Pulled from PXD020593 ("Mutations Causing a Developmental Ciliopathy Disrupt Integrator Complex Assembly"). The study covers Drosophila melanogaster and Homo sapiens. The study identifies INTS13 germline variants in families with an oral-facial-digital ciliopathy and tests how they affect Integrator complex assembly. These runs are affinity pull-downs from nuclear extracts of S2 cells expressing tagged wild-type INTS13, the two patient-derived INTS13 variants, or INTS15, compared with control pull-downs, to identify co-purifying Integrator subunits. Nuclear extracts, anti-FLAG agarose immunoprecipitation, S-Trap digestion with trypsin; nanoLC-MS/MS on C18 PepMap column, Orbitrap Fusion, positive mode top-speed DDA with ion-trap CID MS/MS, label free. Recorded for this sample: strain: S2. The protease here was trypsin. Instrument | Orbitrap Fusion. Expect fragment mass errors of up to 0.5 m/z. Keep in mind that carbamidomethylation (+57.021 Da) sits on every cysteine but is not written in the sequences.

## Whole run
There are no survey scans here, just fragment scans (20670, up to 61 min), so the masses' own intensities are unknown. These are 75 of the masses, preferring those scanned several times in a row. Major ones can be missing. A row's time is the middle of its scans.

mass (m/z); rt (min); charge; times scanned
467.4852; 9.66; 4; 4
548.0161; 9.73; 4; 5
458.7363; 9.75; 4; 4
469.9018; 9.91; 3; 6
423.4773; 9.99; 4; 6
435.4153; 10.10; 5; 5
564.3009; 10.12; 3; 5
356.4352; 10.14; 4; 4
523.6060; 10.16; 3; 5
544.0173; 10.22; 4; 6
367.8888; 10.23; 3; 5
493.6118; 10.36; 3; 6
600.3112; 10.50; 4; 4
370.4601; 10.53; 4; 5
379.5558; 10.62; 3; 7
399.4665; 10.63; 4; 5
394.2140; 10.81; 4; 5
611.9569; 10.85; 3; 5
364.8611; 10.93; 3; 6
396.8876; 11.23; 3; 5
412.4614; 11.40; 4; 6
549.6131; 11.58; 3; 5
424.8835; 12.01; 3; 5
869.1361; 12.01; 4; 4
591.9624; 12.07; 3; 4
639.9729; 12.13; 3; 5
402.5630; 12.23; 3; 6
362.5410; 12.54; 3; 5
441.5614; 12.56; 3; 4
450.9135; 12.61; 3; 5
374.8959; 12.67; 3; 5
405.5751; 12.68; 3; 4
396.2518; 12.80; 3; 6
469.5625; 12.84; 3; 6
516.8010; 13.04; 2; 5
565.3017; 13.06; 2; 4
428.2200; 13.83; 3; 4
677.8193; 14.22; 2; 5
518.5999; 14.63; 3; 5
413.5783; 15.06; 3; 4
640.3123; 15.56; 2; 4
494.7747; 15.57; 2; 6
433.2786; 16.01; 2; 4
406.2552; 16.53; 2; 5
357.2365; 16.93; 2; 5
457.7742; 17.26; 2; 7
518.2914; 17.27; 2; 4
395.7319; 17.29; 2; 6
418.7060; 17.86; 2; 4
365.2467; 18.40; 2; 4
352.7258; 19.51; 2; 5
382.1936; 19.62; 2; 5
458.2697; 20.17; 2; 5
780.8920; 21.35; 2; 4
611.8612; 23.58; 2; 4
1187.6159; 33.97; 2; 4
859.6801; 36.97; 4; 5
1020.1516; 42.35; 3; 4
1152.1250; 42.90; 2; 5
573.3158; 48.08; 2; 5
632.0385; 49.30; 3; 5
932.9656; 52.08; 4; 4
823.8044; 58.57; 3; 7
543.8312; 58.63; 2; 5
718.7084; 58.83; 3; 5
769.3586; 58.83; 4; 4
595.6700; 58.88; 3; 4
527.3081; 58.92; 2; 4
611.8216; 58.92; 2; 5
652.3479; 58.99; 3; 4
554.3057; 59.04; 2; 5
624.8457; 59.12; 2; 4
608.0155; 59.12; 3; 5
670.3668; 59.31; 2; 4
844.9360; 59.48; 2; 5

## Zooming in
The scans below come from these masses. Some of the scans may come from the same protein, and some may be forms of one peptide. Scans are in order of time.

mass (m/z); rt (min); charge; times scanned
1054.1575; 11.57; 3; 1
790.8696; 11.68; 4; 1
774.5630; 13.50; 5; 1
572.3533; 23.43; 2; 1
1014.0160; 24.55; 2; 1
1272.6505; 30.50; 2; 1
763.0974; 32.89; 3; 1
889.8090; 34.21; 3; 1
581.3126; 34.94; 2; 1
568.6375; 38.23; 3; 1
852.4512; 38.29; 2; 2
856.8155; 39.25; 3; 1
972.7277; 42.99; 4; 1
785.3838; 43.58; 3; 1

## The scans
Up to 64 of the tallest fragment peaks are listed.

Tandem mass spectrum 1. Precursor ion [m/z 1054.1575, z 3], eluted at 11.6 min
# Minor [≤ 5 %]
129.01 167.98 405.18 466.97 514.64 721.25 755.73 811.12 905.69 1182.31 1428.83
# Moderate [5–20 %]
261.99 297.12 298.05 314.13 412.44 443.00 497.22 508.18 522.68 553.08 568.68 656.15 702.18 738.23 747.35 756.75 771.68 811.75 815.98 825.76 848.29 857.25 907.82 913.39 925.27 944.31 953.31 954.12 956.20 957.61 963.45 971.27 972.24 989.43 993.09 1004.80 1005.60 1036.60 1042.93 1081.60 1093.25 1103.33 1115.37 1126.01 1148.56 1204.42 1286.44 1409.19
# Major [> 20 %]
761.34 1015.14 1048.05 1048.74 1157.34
Possible sequences:
1. QGQEGGYQQRPPGQQPNQTQSQGQYQSR (99%)
From: Protein argonaute-2 (AGO2, Q9VUQ5)
Peak assignments:
* 1048.05 = p-H2O+++
* 1015.14 = y(18)++
* 761.34 = y(13)++
* 1157.34 = y(20)++
* 297.12 = b(3)-NH3
* 1115.37 = b(10)-NH3
* 261.99 = y(2)
* 314.13 = b(3)
* 953.31 = y(8)
* 1093.25 = y(19)++
* 1081.60 = y(9)
* 553.08 = y(4)
* 738.23 = y(6)
* 954.12 = y(8) iso1
* 443.00 = b(4)
* 702.18 = b(7)-H2O
* 167.98 = b(2)-H2O
* 1182.31 = y(10)
* 721.25 = y(6)-NH3

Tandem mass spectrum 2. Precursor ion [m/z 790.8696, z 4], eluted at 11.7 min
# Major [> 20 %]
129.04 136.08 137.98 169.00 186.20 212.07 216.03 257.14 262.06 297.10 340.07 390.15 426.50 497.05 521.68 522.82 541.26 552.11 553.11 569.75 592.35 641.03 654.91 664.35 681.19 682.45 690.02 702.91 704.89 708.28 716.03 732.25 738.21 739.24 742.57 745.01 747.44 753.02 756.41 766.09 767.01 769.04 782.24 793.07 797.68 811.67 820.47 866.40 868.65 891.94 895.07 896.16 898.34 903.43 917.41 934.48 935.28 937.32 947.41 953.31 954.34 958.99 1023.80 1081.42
The same neutral mass as scan 1, in a different charge state and at about the same time. Recurring here: scan 1's y(2), y(4), y(6), y(8) and y(9).
Possible sequences:
1. QGQEGGYQQRPPGQQPNQTQSQGQYQSR (90%)
From: Protein argonaute-2 (AGO2, Q9VUQ5)
Peak assignments:
* 820.47 = b(15)++
* 738.21 = y(6)
* 953.31 = y(8)
* 1081.42 = y(9)
* 866.40 = y(7)
* 954.34 = y(8) iso1
* 553.11 = y(4)
* 136.08 = immonium Y
* 262.06 = y(2)
* 756.41 = b(14)++
* 868.65 = y(22)+++ or b(16)++
* 390.15 = y(3)
* 541.26 = y(9)++
* 681.19 = y(5)

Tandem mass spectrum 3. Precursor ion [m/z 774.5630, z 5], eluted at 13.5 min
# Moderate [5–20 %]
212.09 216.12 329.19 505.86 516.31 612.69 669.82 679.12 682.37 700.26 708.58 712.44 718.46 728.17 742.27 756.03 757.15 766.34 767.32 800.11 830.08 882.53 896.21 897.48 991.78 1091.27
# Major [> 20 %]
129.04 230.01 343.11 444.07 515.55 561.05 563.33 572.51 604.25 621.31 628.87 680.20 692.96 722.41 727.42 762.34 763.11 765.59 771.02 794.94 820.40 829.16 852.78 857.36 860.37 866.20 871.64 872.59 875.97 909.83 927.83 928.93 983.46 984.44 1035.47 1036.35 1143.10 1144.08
Possible sequences:
1. DNLTPHQHSLLQSLSQSQSQSHSHAHSTDSSQSGSK (99%)
From: LD26007p (meso18E, Q9V3Z3)
Peak assignments:
* 230.01 = b(2)
* 829.16 = y(24)+++
* 927.83 = y(18)++
* 1035.47 = y(20)++
* 762.34 = y(22)+++
* 1143.10 = y(22)++
* 983.46 = y(10)
* 343.11 = b(3)
* 820.40 = y(16)++
* 692.96 = b(12)++
* 444.07 = b(4)
* 771.02 = p-H2O^5
* 680.20 = y(7)
* 628.87 = b(11)++
* 984.44 = y(10) iso1
* 572.51 = b(10)++
* 129.04 = y(1)-H2O
* 800.11 = y(23)+++
* 991.78 = y(19)++ or b(27)+++
* 216.12 = y(2)-H2O
* 896.21 = y(9)

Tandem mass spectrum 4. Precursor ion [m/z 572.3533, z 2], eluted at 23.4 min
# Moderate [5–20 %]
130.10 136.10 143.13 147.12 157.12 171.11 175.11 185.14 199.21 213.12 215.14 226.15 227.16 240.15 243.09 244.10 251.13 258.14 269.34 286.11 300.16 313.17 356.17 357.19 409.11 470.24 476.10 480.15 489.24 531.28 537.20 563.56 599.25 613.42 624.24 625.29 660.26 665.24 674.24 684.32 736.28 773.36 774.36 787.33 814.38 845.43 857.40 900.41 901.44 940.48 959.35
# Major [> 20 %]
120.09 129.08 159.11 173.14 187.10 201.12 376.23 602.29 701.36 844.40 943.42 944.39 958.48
Possible sequences:
1. TVVAIETLAVK (99%)
From: LD26007p (meso18E, Q9V3Z3)
Peak assignments:
* 173.14 = a(2)
* 201.12 = b(2)
* 943.42 = y(9)
* 844.40 = y(8)
* 944.39 = y(9) iso1
* 129.08 = y(1)-H2O
* 773.36 = y(7)
* 660.26 = y(6)
* 147.12 = y(1)
* 845.43 = y(8) iso1
* 300.16 = b(3)
* 531.28 = y(5)
* 613.42 = b(6)
* 774.36 = y(7) iso1

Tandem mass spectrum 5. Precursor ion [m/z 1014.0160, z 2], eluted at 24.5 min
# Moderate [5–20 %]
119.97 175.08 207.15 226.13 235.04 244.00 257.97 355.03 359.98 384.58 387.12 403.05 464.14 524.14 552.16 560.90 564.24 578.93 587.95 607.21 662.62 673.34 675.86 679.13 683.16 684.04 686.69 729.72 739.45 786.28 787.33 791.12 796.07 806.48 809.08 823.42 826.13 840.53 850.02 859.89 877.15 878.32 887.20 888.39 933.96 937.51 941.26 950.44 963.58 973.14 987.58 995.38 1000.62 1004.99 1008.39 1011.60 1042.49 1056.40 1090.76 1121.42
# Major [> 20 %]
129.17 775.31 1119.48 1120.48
Possible sequences:
1. STSFEQEVPHVLQGEIAR (90%)
From: Mediator of RNA polymerase II transcription subunit 15 (MED15, Q9Y149)
Peak assignments:
* 1119.48 = y(10)
* 1120.48 = y(10) iso1
* 1004.99 = p-H2O++
* 809.08 = b(7)
* 175.08 = y(1)
* 119.97 = immonium F
* 552.16 = b(5)
* 673.34 = y(6)
* 257.97 = b(3)-H2O
* 786.28 = y(7)
* 524.14 = a(5)
* 791.12 = b(7)-H2O

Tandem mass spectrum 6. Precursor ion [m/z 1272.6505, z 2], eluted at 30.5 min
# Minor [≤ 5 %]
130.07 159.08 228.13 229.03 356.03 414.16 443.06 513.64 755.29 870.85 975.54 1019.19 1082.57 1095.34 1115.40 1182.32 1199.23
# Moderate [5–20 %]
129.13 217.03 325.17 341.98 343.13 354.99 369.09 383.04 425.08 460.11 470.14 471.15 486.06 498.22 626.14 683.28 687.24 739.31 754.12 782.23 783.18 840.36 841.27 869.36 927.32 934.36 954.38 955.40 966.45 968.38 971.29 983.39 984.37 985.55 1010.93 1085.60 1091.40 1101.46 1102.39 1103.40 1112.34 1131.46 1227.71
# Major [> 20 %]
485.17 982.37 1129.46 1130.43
Possible sequences: none found

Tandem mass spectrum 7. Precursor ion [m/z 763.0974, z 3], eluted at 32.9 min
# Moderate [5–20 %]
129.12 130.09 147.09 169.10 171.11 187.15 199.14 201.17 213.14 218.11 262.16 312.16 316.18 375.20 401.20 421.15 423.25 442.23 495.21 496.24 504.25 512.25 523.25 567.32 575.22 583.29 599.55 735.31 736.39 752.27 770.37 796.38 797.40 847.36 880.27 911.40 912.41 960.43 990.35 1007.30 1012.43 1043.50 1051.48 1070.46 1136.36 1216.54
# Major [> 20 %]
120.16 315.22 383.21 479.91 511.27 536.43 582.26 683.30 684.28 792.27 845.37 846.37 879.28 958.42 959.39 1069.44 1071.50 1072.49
Possible sequences:
1. TFRPTLELLFGTDITAPVPAK (99%)
From: Mediator of RNA polymerase II transcription subunit 15 (MED15, Q9Y149)
Peak assignments:
* 315.22 = y(3)
* 958.42 = b(8)
* 1071.50 = b(9)
* 845.37 = b(7)
* 120.16 = immonium F
* 683.30 = y(7)
* 511.27 = y(5)
* 1072.49 = b(9) iso1
* 959.39 = b(8) iso1
* 479.91 = b(8)++
* 1069.44 = y(11)
* 582.26 = y(6)
* 846.37 = b(7) iso1
* 684.28 = y(7) iso1
* 536.43 = b(9)++
* 796.38 = y(8)
* 911.40 = y(9)
* 512.25 = y(5) iso1
* 147.09 = y(1)
* 1070.46 = y(11) iso1
* 423.25 = b(7)++
* 1043.50 = a(9)
* 1051.48 = y(11)-H2O
* 912.41 = y(9) iso1
* 1216.54 = y(12)
* 1012.43 = y(10)
* 797.40 = y(8) iso1
* 583.29 = y(6) iso1
* 218.11 = y(2)
* 575.22 = a(5)

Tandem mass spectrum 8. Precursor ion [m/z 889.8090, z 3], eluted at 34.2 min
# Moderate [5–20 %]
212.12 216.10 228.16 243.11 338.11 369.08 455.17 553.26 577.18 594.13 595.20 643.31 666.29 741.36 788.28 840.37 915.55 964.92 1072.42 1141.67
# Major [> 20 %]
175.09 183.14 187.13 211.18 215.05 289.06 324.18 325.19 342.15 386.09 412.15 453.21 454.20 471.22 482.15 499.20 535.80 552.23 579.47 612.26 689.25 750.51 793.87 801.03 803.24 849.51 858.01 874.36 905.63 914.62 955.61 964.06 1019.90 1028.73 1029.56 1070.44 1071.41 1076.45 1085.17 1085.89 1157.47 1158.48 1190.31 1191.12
Possible sequences:
1. SSNPLLEVINTTLQSPVANHTLYR (99%)
From: Mediator of RNA polymerase II transcription subunit 15 (MED15, Q9Y149)
Peak assignments:
* 1028.73 = y(18)++
* 1070.44 = y(9)
* 914.62 = y(16)++
* 1085.17 = y(19)++
* 858.01 = y(15)++
* 1157.47 = y(10)
* 964.06 = y(17)++
* 1071.41 = y(9) iso1
* 1190.31 = y(21)++
* 1158.48 = y(10) iso1
* 793.87 = y(21)+++
* 552.23 = y(4)
* 535.80 = y(9)++
* 579.47 = y(10)++
* 175.09 = y(1) or b(2)
* 801.03 = y(14)++
* 803.24 = y(6)
* 386.09 = b(4)
* 289.06 = b(3)
* 471.22 = a(5)
* 874.36 = y(7)
* 482.15 = b(5)-NH3
* 499.20 = b(5)
* 750.51 = y(13)++
* 689.25 = y(5)
* 612.26 = b(6)
* 741.36 = b(7)
* 840.37 = b(8)
* 369.08 = b(4)-NH3
* 553.26 = y(4) iso1
* 1141.67 = y(20)++
* 338.11 = y(2)
* 643.31 = y(11)++ or y(17)+++

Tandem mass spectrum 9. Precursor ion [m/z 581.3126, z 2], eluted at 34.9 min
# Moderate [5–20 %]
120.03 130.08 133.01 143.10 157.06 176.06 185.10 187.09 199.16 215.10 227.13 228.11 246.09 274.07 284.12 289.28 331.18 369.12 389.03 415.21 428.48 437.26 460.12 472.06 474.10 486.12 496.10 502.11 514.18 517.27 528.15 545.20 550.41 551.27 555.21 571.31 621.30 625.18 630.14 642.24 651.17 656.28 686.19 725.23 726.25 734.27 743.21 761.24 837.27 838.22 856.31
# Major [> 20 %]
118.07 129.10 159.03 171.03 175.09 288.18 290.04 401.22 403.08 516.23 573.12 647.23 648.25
Possible sequences:
1. AVCELSTLLGV (99%)
From: Mediator of RNA polymerase II transcription subunit 15 (MED15, Q9Y149)
Peak assignments:
* 175.09 = y(2)
* 288.18 = y(3)
* 573.12 = b(5)
* 118.07 = y(1)
* 171.03 = b(2)
* 401.22 = y(4)
* 143.10 = a(2)
* 856.31 = b(8)-H2O
* 743.21 = b(7)-H2O
* 460.12 = b(4)
* 545.20 = a(5)
* 331.18 = b(3)
* 157.06 = y(2)-H2O
* 642.24 = b(6)-H2O
* 555.21 = b(5)-H2O
* 761.24 = b(7)
* 571.31 = y(6)-H2O

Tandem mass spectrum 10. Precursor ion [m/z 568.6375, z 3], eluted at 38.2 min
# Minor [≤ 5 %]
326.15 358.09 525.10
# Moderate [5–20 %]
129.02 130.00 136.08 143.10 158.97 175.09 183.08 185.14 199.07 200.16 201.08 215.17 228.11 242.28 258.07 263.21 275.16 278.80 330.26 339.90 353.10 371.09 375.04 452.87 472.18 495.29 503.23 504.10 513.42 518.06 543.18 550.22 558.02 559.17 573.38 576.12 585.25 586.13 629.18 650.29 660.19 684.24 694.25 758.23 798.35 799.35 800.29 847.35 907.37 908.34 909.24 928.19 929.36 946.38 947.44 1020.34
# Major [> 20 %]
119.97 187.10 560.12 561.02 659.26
Possible sequences:
1. TLEQLVDFVVGQAER (99%)
From: Origin recognition complex subunit 3 (Orc3, Q9Y1B4)
Peak assignments:
* 560.12 = y(5)
* 659.26 = y(6)
* 119.97 = immonium F
* 187.10 = a(2)
* 561.02 = y(5) iso1
* 175.09 = y(1)
* 660.19 = y(6) iso1
* 799.35 = b(7)
* 375.04 = y(3)
* 758.23 = y(7)
* 946.38 = b(8)
* 585.25 = b(5)
* 472.18 = b(4)
* 215.17 = b(2)
* 800.29 = b(7) iso1
* 503.23 = y(4)
* 330.26 = y(6)++
* 1020.34 = y(9)
* 543.18 = y(5)-NH3
* 684.24 = b(6)
* 929.36 = b(8)-NH3
* 947.44 = b(8) iso1
* 326.15 = b(3)-H2O
* 358.09 = y(3)-NH3

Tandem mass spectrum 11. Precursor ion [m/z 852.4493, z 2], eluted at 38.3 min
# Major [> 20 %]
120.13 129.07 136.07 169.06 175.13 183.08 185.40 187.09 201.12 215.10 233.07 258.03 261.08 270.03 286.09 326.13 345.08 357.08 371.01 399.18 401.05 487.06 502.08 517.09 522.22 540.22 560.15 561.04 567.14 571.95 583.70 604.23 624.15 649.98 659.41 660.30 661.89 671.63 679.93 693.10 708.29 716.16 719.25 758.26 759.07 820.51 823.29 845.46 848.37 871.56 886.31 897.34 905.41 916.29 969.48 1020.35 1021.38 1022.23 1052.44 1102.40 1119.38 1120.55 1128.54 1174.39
The same neutral mass as scan 10, at another charge and at about the same time. The peaks in common include that scan's b(2), y(1), y(5), y(7) and y(9).
Possible sequences:
1. TLEQLVDFVVGQAER (99%)
From: Origin recognition complex subunit 3 (Orc3, Q9Y1B4)
Peak assignments:
* 1020.35 = y(9)
* 215.10 = b(2)
* 187.09 = a(2)
* 1119.38 = y(10)
* 560.15 = y(5)
* 905.41 = y(8)
* 758.26 = y(7)
* 1120.55 = y(10) iso1
* 1021.38 = y(9) iso1
* 175.13 = y(1)
* 502.08 = y(9)-H2O++ or y(9)-NH3++

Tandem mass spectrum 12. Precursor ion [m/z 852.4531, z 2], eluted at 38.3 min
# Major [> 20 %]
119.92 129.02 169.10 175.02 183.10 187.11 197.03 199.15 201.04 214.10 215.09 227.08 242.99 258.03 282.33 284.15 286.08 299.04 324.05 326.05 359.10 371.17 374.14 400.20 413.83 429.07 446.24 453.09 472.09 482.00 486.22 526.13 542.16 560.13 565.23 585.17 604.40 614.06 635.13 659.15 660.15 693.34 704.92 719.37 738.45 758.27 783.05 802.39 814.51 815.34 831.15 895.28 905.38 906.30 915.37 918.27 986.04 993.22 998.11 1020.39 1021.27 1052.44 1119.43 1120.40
The same neutral mass as scan 10, in a different charge state and at about the same time. The peaks in common include scan 10's b(4), b(5), y(1), y(5), y(6), y(7) and y(9).
Possible sequences:
1. TLEQLVDFVVGQAER (99%)
From: Origin recognition complex subunit 3 (Orc3, Q9Y1B4)
Peak assignments:
* 187.11 = a(2)
* 1119.43 = y(10)
* 560.13 = y(5)
* 1020.39 = y(9)
* 905.38 = y(8)
* 472.09 = b(4)
* 1120.40 = y(10) iso1
* 197.03 = b(2)-H2O
* 659.15 = y(6)
* 1021.27 = y(9) iso1
* 453.09 = y(8)++
* 175.02 = y(1)
* 906.30 = y(8) iso1
* 119.92 = immonium F
* 758.27 = y(7)
* 585.17 = b(5)
* 326.05 = b(3)-H2O

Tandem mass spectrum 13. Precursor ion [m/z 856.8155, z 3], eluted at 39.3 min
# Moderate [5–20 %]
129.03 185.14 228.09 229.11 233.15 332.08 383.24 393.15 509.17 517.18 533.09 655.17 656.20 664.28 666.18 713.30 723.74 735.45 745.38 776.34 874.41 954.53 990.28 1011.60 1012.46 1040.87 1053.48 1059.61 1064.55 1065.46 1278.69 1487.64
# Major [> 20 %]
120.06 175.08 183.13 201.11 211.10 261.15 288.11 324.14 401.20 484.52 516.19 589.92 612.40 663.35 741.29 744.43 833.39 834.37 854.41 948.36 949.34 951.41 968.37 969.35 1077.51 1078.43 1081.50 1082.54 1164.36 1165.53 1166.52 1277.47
Possible sequences:
1. KLAVAEELNIPILSEDGLFDLIR (99%)
From: Replication factor C subunit 1 (Gnf1, P35600)
Peak assignments:
* 1081.50 = b(10)
* 1164.36 = y(10) or y(21)++
* 968.37 = b(9)
* 663.35 = y(5)
* 833.39 = y(7)
* 948.36 = y(8)
* 1082.54 = b(10) iso1
* 969.35 = b(9) iso1
* 744.43 = y(13)++
* 949.34 = y(8) iso1
* 401.20 = y(3)
* 834.37 = y(7) iso1
* 589.92 = b(11)++
* 175.08 = y(1)
* 1277.47 = y(11)
* 612.40 = b(6)
* 951.41 = b(9)-NH3
* 1077.51 = y(9)
* 120.06 = immonium F
* 516.19 = y(4)
* 854.41 = b(8)
* 741.29 = b(7)
* 201.11 = y(3)++
* 288.11 = y(2)
* 664.28 = y(5) iso1
* 1487.64 = y(13)
* 1053.48 = a(10)
* 735.45 = y(13)-H2O++
* 332.08 = y(5)++
* 383.24 = y(3)-H2O
* 776.34 = y(6)
* 713.30 = a(7)
* 1064.55 = b(10)-NH3

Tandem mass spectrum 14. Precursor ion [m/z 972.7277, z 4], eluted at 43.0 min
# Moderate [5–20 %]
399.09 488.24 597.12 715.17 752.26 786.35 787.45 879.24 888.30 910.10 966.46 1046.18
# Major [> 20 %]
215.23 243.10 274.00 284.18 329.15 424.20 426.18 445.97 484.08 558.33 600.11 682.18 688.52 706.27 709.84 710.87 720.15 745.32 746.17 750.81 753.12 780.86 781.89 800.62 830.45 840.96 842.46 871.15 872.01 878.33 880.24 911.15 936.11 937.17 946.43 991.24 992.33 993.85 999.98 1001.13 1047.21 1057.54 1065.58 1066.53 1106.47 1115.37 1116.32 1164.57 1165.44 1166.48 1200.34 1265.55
Possible sequences:
1. IEMACDPTQSADVAAVVMQEGLAHVCLITASMTLVR (99%)
From: Protein pelota (pelo, P48612)
Peak assignments:
* 1115.37 = y(20)++ or b(10)-H2O
* 1065.58 = y(19)++
* 936.11 = y(17)++ or b(18)-H2O++
* 991.24 = y(9)
* 878.33 = y(8)
* 682.18 = y(12)++
* 720.15 = b(6)
* 243.10 = b(2)
* 1164.57 = y(21)++
* 274.00 = y(2)
* 1200.34 = y(22)++
* 999.98 = y(18)++
* 706.27 = y(6)
* 800.62 = y(22)+++
* 750.81 = y(13)++
* 786.35 = y(14)++
* 488.24 = y(4)
* 879.24 = y(8) iso1
* 1046.18 = b(9)

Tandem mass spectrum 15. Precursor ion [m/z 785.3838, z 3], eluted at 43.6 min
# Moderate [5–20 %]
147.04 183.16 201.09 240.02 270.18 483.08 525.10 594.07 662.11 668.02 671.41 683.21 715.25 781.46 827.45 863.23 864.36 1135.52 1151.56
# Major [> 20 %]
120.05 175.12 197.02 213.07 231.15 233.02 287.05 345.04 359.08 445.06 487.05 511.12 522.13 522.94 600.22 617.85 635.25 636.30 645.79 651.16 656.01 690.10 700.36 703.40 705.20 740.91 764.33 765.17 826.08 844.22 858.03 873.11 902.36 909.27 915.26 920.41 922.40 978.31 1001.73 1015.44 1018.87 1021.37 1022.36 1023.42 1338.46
Possible sequences:
1. GSPDCLSGLTFVVTGVLESMER (90%)
From: Replication factor C subunit 1 (Gnf1, P35600)
Peak assignments:
* 920.41 = y(8)
* 511.12 = y(9)++
* 120.05 = immonium F
* 651.16 = y(5)
* 764.33 = y(6)
* 1021.37 = y(9)
* 359.08 = b(7)++
* 902.36 = y(8)-H2O
* 287.05 = y(2)-NH3
* 522.13 = y(4)
* 765.17 = y(6) iso1
* 175.12 = y(1)
* 617.85 = b(12)++
* 863.23 = y(7) or y(16)++
* 1135.52 = b(11)

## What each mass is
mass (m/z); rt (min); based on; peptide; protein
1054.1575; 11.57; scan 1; QGQEGGYQQRPPGQQPNQTQSQGQYQSR; AGO2
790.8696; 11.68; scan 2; QGQEGGYQQRPPGQQPNQTQSQGQYQSR; AGO2
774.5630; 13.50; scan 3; DNLTPHQHSLLQSLSQSQSQSHSHAHSTDSSQSGSK; meso18E
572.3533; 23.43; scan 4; TVVAIETLAVK; meso18E
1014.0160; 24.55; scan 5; STSFEQEVPHVLQGEIAR; MED15
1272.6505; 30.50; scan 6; unknown; -
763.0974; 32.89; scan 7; TFRPTLELLFGTDITAPVPAK; MED15
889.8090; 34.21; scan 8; SSNPLLEVINTTLQSPVANHTLYR; MED15
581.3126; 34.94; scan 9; AVCELSTLLGV; MED15
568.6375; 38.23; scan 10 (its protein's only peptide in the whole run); TLEQLVDFVVGQAER; Orc3 (rests on one peptide)
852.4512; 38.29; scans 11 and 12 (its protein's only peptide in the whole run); TLEQLVDFVVGQAER; Orc3 (rests on one peptide)
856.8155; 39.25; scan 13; KLAVAEELNIPILSEDGLFDLIR; Gnf1
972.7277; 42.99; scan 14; IEMACDPTQSADVAAVVMQEGLAHVCLITASMTLVR; pelo
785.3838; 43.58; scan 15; GSPDCLSGLTFVVTGVLESMER; Gnf1

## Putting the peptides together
- Scans 3 and 4: 2 peptides of LD26007p (meso18E, Q9V3Z3). These scans cover residues 157-192 and 442-452 of its 553 residues.
- Scans 5, 7, 8 and 9: 4 peptides of Mediator of RNA polymerase II transcription subunit 15 (MED15, Q9Y149). These scans cover residues 562-606, 614-631 and 739-749 of its 749 residues.
- Scans 13 and 15: 2 peptides of Replication factor C subunit 1 (Gnf1, P35600). These scans cover residues 232-253 and 288-310 of its 986 residues.